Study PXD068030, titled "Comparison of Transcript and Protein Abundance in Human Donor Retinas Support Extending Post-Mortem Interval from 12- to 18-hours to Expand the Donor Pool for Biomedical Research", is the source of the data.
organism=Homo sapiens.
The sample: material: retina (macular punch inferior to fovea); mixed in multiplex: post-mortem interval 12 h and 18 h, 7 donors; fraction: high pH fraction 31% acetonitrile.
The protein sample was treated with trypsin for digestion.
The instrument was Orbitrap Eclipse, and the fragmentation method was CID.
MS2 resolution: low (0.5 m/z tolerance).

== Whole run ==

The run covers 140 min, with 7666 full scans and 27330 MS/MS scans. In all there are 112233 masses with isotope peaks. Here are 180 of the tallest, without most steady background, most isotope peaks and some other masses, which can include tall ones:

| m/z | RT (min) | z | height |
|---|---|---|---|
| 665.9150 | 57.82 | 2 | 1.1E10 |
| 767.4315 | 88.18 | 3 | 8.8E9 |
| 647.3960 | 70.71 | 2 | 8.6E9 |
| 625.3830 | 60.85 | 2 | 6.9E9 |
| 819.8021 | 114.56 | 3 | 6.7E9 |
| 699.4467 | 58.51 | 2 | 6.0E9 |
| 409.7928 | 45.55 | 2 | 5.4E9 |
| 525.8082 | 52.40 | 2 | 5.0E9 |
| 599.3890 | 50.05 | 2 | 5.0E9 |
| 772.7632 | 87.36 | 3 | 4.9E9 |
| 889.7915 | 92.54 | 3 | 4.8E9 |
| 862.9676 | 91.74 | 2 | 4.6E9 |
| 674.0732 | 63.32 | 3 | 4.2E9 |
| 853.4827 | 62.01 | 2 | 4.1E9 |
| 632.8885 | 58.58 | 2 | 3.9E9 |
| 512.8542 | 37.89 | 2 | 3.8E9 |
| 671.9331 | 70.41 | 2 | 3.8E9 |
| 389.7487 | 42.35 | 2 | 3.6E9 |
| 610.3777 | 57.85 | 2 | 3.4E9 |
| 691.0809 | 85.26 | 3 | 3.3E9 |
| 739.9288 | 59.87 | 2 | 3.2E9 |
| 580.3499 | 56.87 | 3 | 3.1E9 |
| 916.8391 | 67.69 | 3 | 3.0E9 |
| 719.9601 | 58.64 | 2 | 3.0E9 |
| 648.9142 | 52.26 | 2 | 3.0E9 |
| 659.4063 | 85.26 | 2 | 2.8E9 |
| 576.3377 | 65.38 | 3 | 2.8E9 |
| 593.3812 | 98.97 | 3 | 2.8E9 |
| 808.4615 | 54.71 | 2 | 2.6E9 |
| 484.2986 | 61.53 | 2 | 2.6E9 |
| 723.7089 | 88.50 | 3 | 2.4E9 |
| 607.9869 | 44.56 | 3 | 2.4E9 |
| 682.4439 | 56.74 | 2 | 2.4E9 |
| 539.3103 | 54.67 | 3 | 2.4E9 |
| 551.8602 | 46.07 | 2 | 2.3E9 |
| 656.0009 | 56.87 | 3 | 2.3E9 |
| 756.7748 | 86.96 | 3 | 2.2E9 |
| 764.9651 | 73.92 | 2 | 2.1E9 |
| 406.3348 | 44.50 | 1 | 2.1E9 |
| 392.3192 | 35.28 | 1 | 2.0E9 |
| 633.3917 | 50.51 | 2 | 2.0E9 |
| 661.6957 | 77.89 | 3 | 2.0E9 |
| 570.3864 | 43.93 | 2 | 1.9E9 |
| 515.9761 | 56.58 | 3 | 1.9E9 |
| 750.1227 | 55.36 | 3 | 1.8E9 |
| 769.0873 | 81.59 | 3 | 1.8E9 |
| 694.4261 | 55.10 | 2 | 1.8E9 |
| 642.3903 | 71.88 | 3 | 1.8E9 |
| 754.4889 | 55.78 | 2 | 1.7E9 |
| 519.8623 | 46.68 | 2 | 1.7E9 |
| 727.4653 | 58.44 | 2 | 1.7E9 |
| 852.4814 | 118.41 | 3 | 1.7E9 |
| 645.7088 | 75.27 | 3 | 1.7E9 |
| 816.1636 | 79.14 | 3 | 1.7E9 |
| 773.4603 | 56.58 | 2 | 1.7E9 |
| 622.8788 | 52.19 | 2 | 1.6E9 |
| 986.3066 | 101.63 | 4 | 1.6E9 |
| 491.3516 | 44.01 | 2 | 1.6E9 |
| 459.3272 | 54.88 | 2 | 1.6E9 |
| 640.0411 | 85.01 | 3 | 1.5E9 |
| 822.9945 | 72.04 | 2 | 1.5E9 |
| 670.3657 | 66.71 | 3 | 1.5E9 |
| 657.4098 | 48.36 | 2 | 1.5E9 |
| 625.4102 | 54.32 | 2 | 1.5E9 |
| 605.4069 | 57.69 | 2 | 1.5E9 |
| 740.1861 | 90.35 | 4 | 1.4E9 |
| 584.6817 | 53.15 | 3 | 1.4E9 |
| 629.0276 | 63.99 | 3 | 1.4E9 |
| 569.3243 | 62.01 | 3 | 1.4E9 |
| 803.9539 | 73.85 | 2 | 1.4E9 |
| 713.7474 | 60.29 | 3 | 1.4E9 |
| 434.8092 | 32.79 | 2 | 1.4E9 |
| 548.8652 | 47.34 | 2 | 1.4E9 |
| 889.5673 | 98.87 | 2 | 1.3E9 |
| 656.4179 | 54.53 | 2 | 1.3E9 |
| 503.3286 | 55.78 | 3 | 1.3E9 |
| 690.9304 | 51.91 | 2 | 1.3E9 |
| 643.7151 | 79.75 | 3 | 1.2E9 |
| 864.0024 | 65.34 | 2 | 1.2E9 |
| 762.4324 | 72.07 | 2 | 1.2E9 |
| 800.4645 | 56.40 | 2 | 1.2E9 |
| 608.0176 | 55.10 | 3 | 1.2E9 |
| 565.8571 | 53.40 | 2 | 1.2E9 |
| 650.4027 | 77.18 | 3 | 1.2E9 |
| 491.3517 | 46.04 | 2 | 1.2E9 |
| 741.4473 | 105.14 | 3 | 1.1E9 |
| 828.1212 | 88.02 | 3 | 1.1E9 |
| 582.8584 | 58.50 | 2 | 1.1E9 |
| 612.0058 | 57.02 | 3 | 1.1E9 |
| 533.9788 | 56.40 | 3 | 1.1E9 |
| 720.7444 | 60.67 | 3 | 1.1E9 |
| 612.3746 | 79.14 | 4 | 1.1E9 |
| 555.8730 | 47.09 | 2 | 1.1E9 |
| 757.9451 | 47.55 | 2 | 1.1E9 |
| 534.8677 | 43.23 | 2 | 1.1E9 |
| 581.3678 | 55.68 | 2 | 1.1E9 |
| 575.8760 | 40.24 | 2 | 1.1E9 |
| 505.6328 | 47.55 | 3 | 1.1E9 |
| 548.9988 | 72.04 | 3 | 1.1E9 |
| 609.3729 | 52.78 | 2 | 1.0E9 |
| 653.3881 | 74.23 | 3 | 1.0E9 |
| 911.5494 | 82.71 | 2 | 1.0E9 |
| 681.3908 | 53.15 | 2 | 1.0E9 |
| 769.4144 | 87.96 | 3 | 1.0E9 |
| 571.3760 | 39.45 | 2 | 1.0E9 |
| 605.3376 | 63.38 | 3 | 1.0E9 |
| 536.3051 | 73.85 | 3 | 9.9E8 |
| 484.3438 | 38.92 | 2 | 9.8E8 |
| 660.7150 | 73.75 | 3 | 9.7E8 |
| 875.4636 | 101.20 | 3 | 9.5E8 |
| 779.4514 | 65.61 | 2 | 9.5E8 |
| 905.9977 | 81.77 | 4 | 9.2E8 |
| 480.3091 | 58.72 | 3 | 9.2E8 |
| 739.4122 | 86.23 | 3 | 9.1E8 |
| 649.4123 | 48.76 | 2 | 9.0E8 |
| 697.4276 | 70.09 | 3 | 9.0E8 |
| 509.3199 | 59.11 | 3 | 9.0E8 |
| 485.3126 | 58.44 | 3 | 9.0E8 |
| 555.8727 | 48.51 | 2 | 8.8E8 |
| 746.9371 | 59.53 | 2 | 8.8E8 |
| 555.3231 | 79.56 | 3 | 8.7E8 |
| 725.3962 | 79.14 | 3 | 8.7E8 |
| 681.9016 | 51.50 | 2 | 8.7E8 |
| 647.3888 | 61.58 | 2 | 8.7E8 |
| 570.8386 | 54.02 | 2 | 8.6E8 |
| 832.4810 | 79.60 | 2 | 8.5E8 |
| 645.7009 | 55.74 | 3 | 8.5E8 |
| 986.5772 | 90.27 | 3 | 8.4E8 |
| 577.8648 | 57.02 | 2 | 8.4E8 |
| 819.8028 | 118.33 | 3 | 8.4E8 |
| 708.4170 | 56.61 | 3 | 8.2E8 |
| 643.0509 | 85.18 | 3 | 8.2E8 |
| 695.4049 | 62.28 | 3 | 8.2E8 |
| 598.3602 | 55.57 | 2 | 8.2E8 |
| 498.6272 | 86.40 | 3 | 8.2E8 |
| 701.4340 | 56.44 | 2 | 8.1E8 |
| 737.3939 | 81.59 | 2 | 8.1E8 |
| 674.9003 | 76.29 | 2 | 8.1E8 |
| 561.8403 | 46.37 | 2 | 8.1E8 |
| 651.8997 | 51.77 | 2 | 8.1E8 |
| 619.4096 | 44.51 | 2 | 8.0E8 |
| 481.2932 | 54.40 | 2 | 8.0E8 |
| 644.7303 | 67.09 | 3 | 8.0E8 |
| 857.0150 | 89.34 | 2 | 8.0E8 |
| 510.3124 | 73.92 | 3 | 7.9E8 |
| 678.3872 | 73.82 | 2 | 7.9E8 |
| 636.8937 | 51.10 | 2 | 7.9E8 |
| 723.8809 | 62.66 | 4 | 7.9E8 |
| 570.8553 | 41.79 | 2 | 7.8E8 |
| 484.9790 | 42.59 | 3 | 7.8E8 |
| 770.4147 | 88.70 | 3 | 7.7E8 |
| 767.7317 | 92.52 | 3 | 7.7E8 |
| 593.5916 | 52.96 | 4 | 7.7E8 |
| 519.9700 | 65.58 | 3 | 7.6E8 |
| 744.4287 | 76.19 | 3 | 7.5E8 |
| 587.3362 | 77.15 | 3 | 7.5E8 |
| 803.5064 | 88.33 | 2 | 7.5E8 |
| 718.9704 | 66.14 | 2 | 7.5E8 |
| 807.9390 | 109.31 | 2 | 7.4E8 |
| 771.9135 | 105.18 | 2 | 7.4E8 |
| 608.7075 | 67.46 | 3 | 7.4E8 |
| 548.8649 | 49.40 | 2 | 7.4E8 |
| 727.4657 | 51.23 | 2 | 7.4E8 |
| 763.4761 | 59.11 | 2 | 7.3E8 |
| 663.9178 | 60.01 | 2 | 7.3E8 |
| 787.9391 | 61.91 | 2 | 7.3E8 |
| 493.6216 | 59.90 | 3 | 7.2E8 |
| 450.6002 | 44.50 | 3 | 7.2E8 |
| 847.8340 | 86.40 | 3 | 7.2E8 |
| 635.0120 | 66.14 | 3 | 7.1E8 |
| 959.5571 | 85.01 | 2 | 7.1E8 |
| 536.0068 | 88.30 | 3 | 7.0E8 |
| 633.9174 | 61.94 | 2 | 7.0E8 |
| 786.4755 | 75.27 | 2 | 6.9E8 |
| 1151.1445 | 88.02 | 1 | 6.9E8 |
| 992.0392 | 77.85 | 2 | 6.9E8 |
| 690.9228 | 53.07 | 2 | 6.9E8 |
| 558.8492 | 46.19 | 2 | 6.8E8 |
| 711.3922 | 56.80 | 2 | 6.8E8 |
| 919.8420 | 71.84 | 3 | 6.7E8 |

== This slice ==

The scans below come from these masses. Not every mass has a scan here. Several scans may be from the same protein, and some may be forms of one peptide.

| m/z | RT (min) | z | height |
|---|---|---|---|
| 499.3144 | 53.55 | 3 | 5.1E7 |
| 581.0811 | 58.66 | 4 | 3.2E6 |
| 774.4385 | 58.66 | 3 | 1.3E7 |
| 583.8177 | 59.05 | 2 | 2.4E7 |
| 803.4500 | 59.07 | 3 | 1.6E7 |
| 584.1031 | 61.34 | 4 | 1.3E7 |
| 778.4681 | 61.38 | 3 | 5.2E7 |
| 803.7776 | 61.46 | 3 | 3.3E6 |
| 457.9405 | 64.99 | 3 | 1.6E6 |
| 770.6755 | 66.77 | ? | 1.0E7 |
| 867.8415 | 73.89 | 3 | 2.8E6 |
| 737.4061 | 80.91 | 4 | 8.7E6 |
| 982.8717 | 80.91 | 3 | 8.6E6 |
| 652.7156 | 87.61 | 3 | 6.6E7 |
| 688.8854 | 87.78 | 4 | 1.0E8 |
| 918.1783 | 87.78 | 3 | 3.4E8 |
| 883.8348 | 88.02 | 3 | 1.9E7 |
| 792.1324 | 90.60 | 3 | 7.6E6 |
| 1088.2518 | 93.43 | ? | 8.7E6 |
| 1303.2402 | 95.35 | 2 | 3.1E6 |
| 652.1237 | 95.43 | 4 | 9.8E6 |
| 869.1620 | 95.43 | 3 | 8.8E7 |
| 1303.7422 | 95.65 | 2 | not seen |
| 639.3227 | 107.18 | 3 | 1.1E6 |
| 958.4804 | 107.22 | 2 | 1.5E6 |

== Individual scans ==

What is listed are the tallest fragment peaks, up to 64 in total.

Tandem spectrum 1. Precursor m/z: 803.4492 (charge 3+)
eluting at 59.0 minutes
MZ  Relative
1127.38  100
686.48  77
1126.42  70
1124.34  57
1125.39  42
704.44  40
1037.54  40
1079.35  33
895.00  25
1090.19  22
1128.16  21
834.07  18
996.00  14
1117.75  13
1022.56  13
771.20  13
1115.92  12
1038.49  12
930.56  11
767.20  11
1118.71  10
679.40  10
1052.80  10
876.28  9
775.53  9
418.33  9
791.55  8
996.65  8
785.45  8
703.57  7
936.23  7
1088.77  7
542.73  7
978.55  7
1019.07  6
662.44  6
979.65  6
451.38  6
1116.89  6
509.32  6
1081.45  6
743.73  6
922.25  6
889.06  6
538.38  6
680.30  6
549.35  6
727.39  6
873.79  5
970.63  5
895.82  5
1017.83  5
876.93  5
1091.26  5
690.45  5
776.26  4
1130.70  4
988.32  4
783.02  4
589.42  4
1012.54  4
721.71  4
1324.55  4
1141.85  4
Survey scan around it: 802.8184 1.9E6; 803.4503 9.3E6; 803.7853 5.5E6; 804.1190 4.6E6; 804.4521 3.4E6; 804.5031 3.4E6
Explained peaks: b1 (418.33) | y1 (451.38) | y2 (538.38) | b2 (549.35) | b3 (662.44) | y7²⁺ (686.48) | b4 (791.55) | y11²⁺ (930.56) | b11²⁺ (936.23) | y3 (970.63) | y12²⁺ (996.00) | b6 (1037.54) | b6 13C (1038.49) | b9 (1324.55)
Suggested sequence: (+304.21)-LMIEMDGTENK(+304.21)SK(+304.21)
Confidence: near certain
Alternatives: n/a

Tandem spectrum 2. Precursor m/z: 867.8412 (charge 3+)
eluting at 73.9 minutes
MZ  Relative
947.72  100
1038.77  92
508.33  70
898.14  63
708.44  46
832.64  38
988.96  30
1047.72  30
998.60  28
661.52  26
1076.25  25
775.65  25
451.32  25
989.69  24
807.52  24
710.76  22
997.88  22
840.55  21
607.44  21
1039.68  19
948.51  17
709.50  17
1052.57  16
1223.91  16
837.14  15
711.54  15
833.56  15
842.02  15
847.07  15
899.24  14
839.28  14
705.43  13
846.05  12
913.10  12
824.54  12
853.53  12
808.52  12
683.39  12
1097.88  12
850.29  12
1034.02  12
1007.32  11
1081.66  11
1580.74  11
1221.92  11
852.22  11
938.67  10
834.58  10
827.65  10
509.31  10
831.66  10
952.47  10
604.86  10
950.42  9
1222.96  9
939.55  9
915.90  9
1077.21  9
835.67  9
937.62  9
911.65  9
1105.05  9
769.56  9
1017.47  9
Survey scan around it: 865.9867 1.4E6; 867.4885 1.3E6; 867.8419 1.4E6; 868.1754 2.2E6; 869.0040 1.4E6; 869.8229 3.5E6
Explained peaks: y1 (451.32) | y2 (508.33) | y2 13C (509.31) | b5²⁺ (604.86) | y3 (607.44) | b6²⁺ (661.52) | y4 (708.44) | b8²⁺ (775.65) | y5 (807.52) | y5 13C (808.52) | a2 (824.54) | b9²⁺ (832.64) | b10²⁺ (898.14) | y6 or b11-H2O²⁺ (938.67) | b11²⁺ (947.72) | b13-H2O²⁺ (1038.77) | b13²⁺ (1047.72) | y7 (1052.57) | b14²⁺ (1076.25)
Suggested sequence: (+304.21)-K(+304.21)DQVELVENMVTVGK(+304.21)
Confidence: near certain
Alternatives: n/a

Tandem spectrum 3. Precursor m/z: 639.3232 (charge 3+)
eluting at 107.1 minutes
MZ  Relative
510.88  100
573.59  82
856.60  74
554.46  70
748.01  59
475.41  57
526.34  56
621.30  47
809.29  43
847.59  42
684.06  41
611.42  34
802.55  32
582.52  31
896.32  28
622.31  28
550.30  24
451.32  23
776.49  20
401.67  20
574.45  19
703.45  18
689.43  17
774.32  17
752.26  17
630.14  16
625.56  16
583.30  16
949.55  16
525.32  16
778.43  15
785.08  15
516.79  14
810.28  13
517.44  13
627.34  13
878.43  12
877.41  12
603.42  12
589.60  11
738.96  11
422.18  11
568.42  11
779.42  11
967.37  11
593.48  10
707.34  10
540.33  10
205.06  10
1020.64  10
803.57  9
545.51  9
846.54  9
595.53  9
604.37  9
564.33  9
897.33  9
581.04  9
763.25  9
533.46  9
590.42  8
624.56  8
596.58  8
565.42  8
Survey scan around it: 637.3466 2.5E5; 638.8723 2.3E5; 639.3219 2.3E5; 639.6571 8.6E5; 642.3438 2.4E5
Explained peaks: y1 (205.06) | y3 (422.18) | b2 (475.41) | b8-H2O²⁺ (545.51) | y5 (550.30) | b8²⁺ (554.46) | b11²⁺ (684.06) | b4 (689.43) | b12-H2O²⁺ (703.45) | b13-H2O²⁺ (738.96) | b13²⁺ (748.01) | y7 (752.26) | b14²⁺ (776.49) | b5 (802.55) | b5 13C (803.57) | y8 (809.29) | y8 13C (810.28) | b15-H2O²⁺ (847.59) | b15²⁺ (856.60) | y9 (896.32) | y9 13C (897.33) | b6 (949.55) | y10 (967.37) | b7 (1020.64)
Suggested sequence: (+304.21)-GLTLLFASGDSGAGC(+57.02)W
Confidence: very likely
Alternatives: n/a

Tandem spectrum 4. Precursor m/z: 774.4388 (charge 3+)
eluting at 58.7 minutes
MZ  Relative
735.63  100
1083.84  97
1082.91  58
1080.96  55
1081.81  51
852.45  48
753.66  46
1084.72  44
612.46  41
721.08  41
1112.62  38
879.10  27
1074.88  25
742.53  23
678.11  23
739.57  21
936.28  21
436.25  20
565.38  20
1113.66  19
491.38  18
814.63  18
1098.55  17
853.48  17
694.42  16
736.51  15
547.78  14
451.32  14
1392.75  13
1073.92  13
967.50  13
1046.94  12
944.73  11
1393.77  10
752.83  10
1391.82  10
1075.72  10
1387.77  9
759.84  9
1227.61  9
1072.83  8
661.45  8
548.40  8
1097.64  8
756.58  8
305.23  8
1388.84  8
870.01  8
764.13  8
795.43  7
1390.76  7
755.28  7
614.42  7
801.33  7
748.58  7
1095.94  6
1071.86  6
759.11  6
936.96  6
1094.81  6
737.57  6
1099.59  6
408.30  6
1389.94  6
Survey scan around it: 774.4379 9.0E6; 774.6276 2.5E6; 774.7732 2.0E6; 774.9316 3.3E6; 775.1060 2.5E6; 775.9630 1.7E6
Explained peaks: y1 (451.32) | b3²⁺ (491.38) | b4²⁺ (547.78) | y2 (565.38) | b5²⁺ (612.46) | y8²⁺ (614.42) | b6²⁺ (678.11) | y3 (694.42) | b7²⁺ (735.63) | b8²⁺ (764.13) | y4 (795.43) | b9²⁺ (814.63) | y5 (852.45) | y5 13C (853.48) | b10-H2O²⁺ (870.01) | b10²⁺ (879.10) | b11²⁺ (936.28) | y6 (967.50) | b4 (1094.81) | y7 (1098.55) | y7 13C (1099.59) | y8 (1227.61)
Suggested sequence: (+304.21)-K(+304.21)LMIEMDGTENK(+304.21)
Confidence: near certain
Alternatives: n/a

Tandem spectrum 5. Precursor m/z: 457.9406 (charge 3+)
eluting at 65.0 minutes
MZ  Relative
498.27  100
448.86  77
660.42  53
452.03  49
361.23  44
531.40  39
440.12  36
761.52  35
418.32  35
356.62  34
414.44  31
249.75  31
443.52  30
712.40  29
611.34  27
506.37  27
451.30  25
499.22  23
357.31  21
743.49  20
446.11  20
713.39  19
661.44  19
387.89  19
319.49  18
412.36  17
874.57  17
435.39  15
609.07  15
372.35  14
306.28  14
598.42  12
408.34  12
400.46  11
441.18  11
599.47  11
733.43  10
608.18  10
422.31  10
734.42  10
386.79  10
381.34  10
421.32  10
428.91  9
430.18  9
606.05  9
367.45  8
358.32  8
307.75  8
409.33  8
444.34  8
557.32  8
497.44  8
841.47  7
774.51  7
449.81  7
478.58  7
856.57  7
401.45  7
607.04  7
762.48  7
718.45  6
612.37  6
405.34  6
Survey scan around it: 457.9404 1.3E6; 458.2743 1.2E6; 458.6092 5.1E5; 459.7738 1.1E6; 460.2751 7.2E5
Explained peaks: y3²⁺ (249.75) | y4²⁺ (306.28) | y5²⁺ (356.62) | y2 (361.23) | b4-H2O²⁺ (372.35) | b4²⁺ (381.34) | b1 (418.32) | y6²⁺ (421.32) | b5-H2O²⁺ (428.91) | prec-H2O³⁺ (452.03) | b6-H2O²⁺ (497.44) | y3 (498.27) | y3 13C (499.22) | b6²⁺ (506.37) | b2 (531.40) | y4 (611.34) | y4 13C (612.37) | b3 (660.42) | b3 13C (661.44) | y5 (712.40) | b4-H2O (743.49) | b4 (761.52) | b4 13C (762.48) | y6 (841.47) | b5-H2O (856.57) | b5 (874.57)
Suggested sequence: (+304.21)-LLETIHWR
Confidence: near certain
Alternatives: n/a

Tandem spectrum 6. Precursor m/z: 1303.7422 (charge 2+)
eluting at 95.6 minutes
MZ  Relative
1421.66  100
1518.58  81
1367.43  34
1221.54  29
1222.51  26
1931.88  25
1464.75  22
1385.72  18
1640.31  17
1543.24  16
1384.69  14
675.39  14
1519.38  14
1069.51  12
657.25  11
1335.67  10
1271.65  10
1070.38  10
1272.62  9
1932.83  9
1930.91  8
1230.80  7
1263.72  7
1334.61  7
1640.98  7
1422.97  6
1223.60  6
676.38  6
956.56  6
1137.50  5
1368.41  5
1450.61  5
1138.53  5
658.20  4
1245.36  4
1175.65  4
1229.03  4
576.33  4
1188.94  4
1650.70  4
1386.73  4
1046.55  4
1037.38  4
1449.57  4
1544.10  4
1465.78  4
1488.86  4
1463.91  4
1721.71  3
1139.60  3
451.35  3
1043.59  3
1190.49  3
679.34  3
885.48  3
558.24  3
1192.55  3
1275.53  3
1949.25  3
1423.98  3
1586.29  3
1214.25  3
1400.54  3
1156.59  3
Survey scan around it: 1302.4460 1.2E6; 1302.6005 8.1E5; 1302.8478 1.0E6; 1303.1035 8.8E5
Explained peaks: y1 (451.35) | b3-H2O (558.24) | b3 (576.33) | b4-H2O (657.25) | b4-H2O 13C (658.20) | b4 (675.39) | b4 13C (676.38) | y3 (679.34) | b6 (885.48) | b7 (956.56) | y6 (1037.38) | b8 (1043.59) | b9 (1156.59) | y8 (1221.54) | y8 13C (1222.51) | b10 (1271.65) | b10 13C (1272.62) | y9 (1334.61) | b11 (1384.69) | y10 (1449.57) | b12-H2O (1463.91) | b12-NH3 (1464.75) | b12-NH3 13C (1465.78) | y15 (1930.91)
Suggested sequence: (+304.21)-GLTVPIASIDIPSGWDVEK(+304.21) isolated at M+1
Confidence: near certain
Alternatives: n/a

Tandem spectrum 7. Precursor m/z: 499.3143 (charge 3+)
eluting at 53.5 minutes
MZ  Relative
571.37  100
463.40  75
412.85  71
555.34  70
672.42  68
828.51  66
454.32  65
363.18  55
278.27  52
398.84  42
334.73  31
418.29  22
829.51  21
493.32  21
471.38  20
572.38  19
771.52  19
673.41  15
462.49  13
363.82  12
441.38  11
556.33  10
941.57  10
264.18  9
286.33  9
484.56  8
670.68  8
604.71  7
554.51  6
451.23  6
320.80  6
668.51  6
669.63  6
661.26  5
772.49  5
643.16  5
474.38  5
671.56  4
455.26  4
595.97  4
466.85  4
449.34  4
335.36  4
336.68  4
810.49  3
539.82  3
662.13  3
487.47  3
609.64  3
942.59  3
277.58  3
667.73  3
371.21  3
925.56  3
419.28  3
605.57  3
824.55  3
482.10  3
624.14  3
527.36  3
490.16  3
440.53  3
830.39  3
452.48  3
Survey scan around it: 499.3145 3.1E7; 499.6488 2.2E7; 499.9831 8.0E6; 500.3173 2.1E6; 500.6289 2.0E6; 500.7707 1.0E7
Explained peaks: b2²⁺ (278.27) | y5²⁺ (286.33) | b3²⁺ (334.73) | y6²⁺ (336.68) | b4²⁺ (363.18) | b5²⁺ (412.85) | b1 (418.29) | b1 13C (419.28) | b6-H2O²⁺ (454.32) | y9-H2O²⁺ (462.49) | b6²⁺ (463.40) | y9²⁺ (471.38) | y4 (474.38) | prec-H2O³⁺ (493.32) | a2 (527.36) | y10²⁺ (539.82) | b2 or b8²⁺ (555.34) | y5 (571.37) | y5 13C (572.38) | b3 (668.51) | y6 (672.42) | y6 13C (673.41) | y7 (771.52) | y7 13C (772.49) | y8-H2O (810.49) | b5 (824.55) | y8 (828.51) | y8 13C (829.51) | b6 (925.56) | y9 (941.57) | y9 13C (942.59)
Suggested sequence: (+304.21)-LHLGVTPSVIR
Confidence: near certain
Alternatives: n/a

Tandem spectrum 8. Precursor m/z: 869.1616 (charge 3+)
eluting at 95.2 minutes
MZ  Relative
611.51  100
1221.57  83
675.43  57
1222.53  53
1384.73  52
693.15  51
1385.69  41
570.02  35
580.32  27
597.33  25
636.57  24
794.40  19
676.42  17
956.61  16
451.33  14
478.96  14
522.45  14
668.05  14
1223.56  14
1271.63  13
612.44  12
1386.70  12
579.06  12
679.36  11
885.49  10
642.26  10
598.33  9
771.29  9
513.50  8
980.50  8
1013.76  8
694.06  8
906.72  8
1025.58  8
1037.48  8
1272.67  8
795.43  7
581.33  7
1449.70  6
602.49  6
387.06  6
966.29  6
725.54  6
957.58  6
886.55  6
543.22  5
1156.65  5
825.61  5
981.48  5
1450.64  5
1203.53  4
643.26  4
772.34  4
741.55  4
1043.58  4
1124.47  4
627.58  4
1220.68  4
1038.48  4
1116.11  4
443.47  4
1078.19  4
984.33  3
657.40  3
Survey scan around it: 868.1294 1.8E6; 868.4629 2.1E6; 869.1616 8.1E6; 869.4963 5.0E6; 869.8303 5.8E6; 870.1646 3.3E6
Explained peaks: y1 (451.33) | b7²⁺ (478.96) | b8²⁺ (522.45) | b9-H2O²⁺ (570.02) | b9²⁺ (579.06) | y2 (580.32) | y2 13C (581.33) | y8²⁺ (611.51) | b10²⁺ (636.57) | b4-H2O (657.40) | y9²⁺ (668.05) | b4 (675.43) | b4 13C (676.42) | y3 (679.36) | b11²⁺ (693.15) | y10²⁺ (725.54) | b12²⁺ (741.55) | y4 (794.40) | y4 13C (795.43) | y12²⁺ (825.61) | b6 (885.49) | b6 13C (886.55) | b15²⁺ (906.72) | b7 (956.61) | b7 13C (957.58) | y5 (980.50) | y5 13C (981.48) | b17²⁺ (1013.76) | b8-H2O (1025.58) | y6 (1037.48) | y6 13C (1038.48) | b8 (1043.58) | b18²⁺ (1078.19) | y7 (1124.47) | b9 (1156.65) | y8-H2O (1203.53) | y8 (1221.57) | y8 13C (1222.53) | b10 (1271.63) | b10 13C (1272.67) | b11 (1384.73) | b11 13C (1385.69) | y10 (1449.70) | y10 13C (1450.64)
Suggested sequence: (+304.21)-GLTVPIASIDIPSGWDVEK(+304.21)
Confidence: near certain
Alternatives: n/a

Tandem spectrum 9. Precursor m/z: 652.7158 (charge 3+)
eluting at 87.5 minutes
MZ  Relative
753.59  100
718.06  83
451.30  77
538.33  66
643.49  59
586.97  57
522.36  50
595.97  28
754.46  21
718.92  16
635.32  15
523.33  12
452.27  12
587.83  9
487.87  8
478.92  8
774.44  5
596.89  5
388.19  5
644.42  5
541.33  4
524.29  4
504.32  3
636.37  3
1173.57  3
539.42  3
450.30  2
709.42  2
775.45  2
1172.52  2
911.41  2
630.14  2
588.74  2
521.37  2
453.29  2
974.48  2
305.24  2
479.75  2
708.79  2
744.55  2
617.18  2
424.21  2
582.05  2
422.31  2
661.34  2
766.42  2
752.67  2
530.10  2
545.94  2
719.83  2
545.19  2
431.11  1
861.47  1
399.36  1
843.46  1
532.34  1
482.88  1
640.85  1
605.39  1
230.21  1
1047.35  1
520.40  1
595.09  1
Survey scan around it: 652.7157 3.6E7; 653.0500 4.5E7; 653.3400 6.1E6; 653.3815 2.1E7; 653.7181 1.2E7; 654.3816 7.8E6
Explained peaks: y1 (451.30) | y1 13C (452.27) | b6-H2O²⁺ (478.92) | b6²⁺ (487.87) | y2 (522.36) | y2 13C (523.33) | b8-H2O²⁺ (586.97) | b8²⁺ (595.97) | y3-H2O (635.32) | b9-H2O²⁺ or b3-H2O (643.49) | b10²⁺ (718.06) | b11²⁺ (753.59) | b4 (774.44) | b4 13C (775.45) | b8-NH3 (1173.57)
Suggested sequence: (+304.21)-NLEISIDTLMAK(+304.21)
Confidence: near certain
Alternatives: n/a

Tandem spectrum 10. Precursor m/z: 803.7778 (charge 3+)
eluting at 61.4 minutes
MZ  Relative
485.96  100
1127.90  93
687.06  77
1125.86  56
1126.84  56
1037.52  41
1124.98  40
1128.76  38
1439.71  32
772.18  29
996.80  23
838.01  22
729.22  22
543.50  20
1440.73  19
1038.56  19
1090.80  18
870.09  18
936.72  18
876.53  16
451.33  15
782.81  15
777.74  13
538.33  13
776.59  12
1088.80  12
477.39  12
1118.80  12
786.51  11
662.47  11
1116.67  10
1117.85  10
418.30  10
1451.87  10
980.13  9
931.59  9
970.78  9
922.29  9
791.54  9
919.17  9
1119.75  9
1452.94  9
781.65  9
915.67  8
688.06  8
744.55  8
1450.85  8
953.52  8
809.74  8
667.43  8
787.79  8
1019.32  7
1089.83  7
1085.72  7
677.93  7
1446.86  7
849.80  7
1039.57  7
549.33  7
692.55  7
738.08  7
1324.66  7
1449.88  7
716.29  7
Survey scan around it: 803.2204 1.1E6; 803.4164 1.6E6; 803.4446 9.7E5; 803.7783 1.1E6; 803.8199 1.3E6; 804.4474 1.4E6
Against scan 1, the neutral mass is about 0.99 Da heavier. Shared peaks include that scan's b3, b4, b6, b9, b11²⁺, y1, y2 and y3.
Explained peaks: b1 (418.30) | y1 (451.33) | y3²⁺ (485.96) | y2 (538.33) | y4²⁺ (543.50) | b2 (549.33) | b3 (662.47) | y7-H2O²⁺ (677.93) | y7²⁺ (687.06) | y8²⁺ (744.55) | b4 (791.54) | y9²⁺ (809.74) | b11²⁺ (936.72) | y3 (970.78) | b12²⁺ (980.13) | y12²⁺ (996.80) | b6 (1037.52) | b6 13C (1038.56) | y4 (1085.72) | b9 (1324.66) | b10 (1439.71) | b10 13C (1440.73)
Suggested sequence: (+304.21)-LMIEMDGTEN(+0.98)K(+304.21)SK(+304.21)
Confidence: near certain
Alternatives: n/a

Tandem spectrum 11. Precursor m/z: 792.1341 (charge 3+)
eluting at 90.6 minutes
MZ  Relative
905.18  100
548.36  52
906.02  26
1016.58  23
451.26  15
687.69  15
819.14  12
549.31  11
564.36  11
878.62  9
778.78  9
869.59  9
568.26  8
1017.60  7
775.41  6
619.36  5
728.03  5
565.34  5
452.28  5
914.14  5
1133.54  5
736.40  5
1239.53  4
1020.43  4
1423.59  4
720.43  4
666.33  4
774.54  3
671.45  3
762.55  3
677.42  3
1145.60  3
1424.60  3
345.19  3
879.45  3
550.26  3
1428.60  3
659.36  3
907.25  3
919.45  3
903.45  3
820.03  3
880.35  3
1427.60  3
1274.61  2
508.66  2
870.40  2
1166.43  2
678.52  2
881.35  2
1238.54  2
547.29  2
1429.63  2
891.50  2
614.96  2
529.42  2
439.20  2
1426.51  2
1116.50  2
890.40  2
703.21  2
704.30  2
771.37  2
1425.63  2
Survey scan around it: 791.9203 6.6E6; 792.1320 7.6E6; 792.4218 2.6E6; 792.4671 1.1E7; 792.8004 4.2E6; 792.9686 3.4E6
Explained peaks: y1 (451.26) | y1 13C (452.28) | y2 (548.36) | y2 13C (549.31) | y3 (619.36) | b11²⁺ (671.45) | y10²⁺ (687.69) | y4 (720.43) | y11²⁺ (736.40) | b13-H2O²⁺ (762.55) | b6 (775.41) | b14-H2O²⁺ (819.14) | b15-H2O²⁺ (869.59) | b15²⁺ (878.62) | b7 (903.45) | b16-H2O²⁺ or y15-H2O²⁺ (905.18) | y7-NH3 (1016.58) | y7-NH3 13C (1017.60)
Suggested sequence: (+304.21)-GN(+0.98)AGGIQPDLLISLTAPK(+304.21)
Confidence: toss-up
Alternatives: (+304.21)-GNAGGIQ(+0.98)PDLLISLTAPK(+304.21) - long shot
Positional isomers that this scan does not fully resolve.

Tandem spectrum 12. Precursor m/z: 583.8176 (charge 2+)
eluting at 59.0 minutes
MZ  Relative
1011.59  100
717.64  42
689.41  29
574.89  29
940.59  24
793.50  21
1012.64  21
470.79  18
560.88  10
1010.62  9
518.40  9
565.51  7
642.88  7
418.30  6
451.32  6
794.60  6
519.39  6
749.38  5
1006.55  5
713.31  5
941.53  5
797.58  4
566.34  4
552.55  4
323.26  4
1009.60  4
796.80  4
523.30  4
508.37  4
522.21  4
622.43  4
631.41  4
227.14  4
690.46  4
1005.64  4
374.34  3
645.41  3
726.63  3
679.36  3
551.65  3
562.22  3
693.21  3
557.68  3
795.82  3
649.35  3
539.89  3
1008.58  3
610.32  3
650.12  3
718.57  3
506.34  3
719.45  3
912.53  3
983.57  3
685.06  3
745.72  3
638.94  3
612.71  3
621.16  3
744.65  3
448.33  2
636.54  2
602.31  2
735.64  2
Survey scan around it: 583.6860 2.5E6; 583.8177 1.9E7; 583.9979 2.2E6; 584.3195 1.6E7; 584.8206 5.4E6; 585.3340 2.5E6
Explained peaks: y2 (227.14) | y3 (374.34) | b1 (418.30) | b2 (565.51) | prec-H2O²⁺ (574.89) | y6 (602.31) | b3 (622.43) | b4 (679.36) | y7 (749.38) | b5 (793.50) | b5 13C (794.60) | a6 (912.53) | b6 (940.59) | b6 13C (941.53) | a7 (983.57) | b7 (1011.59) | b7 13C (1012.64)
Suggested sequence: (+304.21)-LFGGNFAH
Confidence: near certain
Alternatives: n/a

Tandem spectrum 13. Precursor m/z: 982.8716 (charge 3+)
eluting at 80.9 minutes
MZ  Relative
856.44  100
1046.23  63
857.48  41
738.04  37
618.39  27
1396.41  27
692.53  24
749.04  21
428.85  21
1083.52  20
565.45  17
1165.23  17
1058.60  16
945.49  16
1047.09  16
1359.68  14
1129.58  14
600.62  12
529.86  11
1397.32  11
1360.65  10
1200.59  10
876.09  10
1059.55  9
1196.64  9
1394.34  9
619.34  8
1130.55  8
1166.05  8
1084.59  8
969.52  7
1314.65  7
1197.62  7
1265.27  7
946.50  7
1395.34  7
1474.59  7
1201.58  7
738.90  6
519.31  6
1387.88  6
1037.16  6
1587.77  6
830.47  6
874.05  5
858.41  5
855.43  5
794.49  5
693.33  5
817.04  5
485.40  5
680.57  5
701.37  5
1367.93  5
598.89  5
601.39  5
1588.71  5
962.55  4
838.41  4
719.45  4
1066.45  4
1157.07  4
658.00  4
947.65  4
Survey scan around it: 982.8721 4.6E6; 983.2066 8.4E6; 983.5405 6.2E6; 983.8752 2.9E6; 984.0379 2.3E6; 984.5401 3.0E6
Explained peaks: y5²⁺ (428.85) | y6²⁺ (485.40) | b2 (519.31) | b7²⁺ (529.86) | b8²⁺ (565.45) | y8²⁺ (598.89) | b3 (618.39) | b3 13C (619.34) | b10²⁺ (658.00) | y9²⁺ (680.57) | b11²⁺ (738.04) | b12²⁺ (794.49) | y11²⁺ (817.04) | b5 (830.47) | y5-H2O (838.41) | y5 (856.44) | y5 13C (857.48) | y12²⁺ (874.05) | b13²⁺ (876.09) | b6 (945.49) | b6 13C (946.50) | y6 (969.52) | b16-H2O²⁺ (1037.16) | b16²⁺ (1046.23) | b7 (1058.60) | b7 13C (1059.55) | y7-NH3 (1066.45) | y7 (1083.52) | y7 13C (1084.59) | b8 (1129.58) | b8 13C (1130.55) | y18²⁺ (1165.23) | y8 (1196.64) | y8 13C (1197.62) | b9 (1200.59) | b9 13C (1201.58) | y20²⁺ (1265.27) | b10 (1314.65) | y9 (1359.68) | y9 13C (1360.65) | b19²⁺ (1367.93) | b20²⁺ (1396.41) | b11 (1474.59) | b12 (1587.77) | b12 13C (1588.71)
Suggested sequence: (+304.21)-LTVPDDIAANC(+57.02)IYLNIPNK(+304.21)GH
Confidence: near certain
Alternatives: n/a

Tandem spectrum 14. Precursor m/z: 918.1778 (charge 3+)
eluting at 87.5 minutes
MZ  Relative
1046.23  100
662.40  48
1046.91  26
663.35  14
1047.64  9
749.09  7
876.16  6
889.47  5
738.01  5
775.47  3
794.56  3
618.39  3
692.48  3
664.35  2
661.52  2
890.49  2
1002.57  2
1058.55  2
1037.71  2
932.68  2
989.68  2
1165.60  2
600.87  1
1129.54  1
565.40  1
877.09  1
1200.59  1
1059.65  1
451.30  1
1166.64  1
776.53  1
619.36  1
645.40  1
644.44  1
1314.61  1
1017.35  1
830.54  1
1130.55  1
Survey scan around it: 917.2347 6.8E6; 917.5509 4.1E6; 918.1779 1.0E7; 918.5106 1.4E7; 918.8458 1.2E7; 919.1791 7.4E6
Against scan 13, this peptide measures about 194.08 Da lighter. Shared peaks include scan 13's b3, b9, b11²⁺, b12²⁺, b13²⁺ and b16²⁺. Shifted by that mass: that scan's y5 to 662.40 (y3 here), y6 to 775.47 (y4 here), y7 to 889.47 (y5 here).
Explained peaks: b3 (618.39) | b3 13C (619.36) | y3 (662.40) | y3 13C (663.35) | b11²⁺ (738.01) | y4 (775.47) | y4 13C (776.53) | b12²⁺ (794.56) | b13²⁺ (876.16) | y5 (889.47) | y5 13C (890.49) | b16²⁺ (1046.23) | b9 (1200.59)
Suggested sequence: (+304.21)-LTVPDDIAANC(+57.02)IYLNIPNK(+304.21)
Confidence: near certain
Alternatives: n/a

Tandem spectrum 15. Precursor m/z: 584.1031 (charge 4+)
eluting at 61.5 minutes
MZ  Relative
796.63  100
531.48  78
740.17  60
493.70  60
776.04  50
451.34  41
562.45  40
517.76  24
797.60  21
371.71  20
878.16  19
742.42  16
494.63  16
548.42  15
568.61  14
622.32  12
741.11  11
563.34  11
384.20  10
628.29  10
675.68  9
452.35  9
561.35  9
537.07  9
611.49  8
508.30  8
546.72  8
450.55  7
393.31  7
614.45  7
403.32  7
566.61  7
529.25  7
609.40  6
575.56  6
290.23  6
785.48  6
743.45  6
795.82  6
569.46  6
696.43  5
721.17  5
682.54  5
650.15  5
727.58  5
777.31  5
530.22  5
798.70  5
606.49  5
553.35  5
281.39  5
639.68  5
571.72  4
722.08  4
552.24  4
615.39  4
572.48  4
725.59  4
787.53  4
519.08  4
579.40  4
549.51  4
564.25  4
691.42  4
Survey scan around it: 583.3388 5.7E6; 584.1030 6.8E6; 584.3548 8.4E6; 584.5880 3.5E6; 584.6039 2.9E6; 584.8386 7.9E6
Explained peaks: y3²⁺ (371.71) | y1 (451.34) | y1 13C (452.35) | b2 (531.48) | y2-H2O (561.35) | y2 (579.40) | b5²⁺ (611.49) | b6²⁺ (675.68) | b7²⁺ (740.17) | y3 (742.42) | y3 13C (743.45) | b8²⁺ (796.63) | b9²⁺ (878.16)
Suggested sequence: (+304.21)-ILK(+304.21)EEQELYQK(+304.21)
Confidence: near certain
Alternatives: n/a

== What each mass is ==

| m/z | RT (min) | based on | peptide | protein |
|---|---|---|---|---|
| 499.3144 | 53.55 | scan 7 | (+304.21)-LHLGVTPSVIR | TPP1 |
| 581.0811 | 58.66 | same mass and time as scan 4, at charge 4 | (+304.21)-K(+304.21)LMIEMDGTENK(+304.21) | ENO1 |
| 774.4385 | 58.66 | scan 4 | (+304.21)-K(+304.21)LMIEMDGTENK(+304.21) | ENO1 |
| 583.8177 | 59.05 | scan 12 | (+304.21)-LFGGNFAH | TPP1 |
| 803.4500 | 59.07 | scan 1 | (+304.21)-LMIEMDGTENK(+304.21)SK(+304.21) | ENO1 |
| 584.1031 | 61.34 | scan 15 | (+304.21)-ILK(+304.21)EEQELYQK(+304.21) | MYO6 |
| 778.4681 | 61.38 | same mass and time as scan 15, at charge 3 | (+304.21)-ILK(+304.21)EEQELYQK(+304.21) | MYO6 |
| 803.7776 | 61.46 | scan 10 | (+304.21)-LMIEMDGTEN(+0.98)K(+304.21)SK(+304.21) | ENO1 |
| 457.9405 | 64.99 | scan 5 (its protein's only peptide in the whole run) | (+304.21)-LLETIHWR | ZMYM3 (rests on one peptide) |
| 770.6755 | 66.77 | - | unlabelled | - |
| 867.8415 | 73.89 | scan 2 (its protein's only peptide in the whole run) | (+304.21)-K(+304.21)DQVELVENMVTVGK(+304.21) | HINT3 (rests on one peptide) |
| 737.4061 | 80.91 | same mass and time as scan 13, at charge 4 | (+304.21)-LTVPDDIAANC(+57.02)IYLNIPNK(+304.21)GH | DDAH1 |
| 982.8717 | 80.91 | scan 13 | (+304.21)-LTVPDDIAANC(+57.02)IYLNIPNK(+304.21)GH | DDAH1 |
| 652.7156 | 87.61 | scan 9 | (+304.21)-NLEISIDTLMAK(+304.21) | MYO6 |
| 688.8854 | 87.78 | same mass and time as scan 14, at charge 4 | (+304.21)-LTVPDDIAANC(+57.02)IYLNIPNK(+304.21) | DDAH1 |
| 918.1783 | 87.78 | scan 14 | (+304.21)-LTVPDDIAANC(+57.02)IYLNIPNK(+304.21) | DDAH1 |
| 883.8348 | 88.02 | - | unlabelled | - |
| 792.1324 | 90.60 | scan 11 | (+304.21)-GN(+0.98)AGGIQPDLLISLTAPK(+304.21) (only a guess) | NAXE, if the peptide is right |
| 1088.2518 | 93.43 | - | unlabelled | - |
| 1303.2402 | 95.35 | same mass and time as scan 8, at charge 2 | (+304.21)-GLTVPIASIDIPSGWDVEK(+304.21) | NAXE |
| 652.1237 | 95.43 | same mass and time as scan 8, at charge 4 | (+304.21)-GLTVPIASIDIPSGWDVEK(+304.21) | NAXE |
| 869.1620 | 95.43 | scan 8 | (+304.21)-GLTVPIASIDIPSGWDVEK(+304.21) | NAXE |
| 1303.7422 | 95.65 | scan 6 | (+304.21)-GLTVPIASIDIPSGWDVEK(+304.21) isolated at M+1 | NAXE |
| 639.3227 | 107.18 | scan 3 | (+304.21)-GLTLLFASGDSGAGC(+57.02)W | TPP1 |
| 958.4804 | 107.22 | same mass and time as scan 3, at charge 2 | (+304.21)-GLTLLFASGDSGAGC(+57.02)W | TPP1 |

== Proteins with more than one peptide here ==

- Scans 1, 4 and 10: 2 peptides of Alpha-enolase (ENO1, P06733). These scans cover residues 92-105 of its 434 residues.
- Scans 3, 7 and 12: 3 peptides of Tripeptidyl-peptidase 1 (TPP1, O14773). These scans cover residues 196-206, 246-253 and 351-366 of its 563 residues.
- Scans 9 and 15: 2 peptides of Unconventional myosin-VI (MYO6, Q9UM54). These scans cover residues 488-498 and 873-884 of its 1294 residues.
- Scans 13 and 14: 2 peptides of N(G),N(G)-dimethylarginine dimethylaminohydrolase 1 (DDAH1, O94760). These scans cover residues 212-232 of its 285 residues.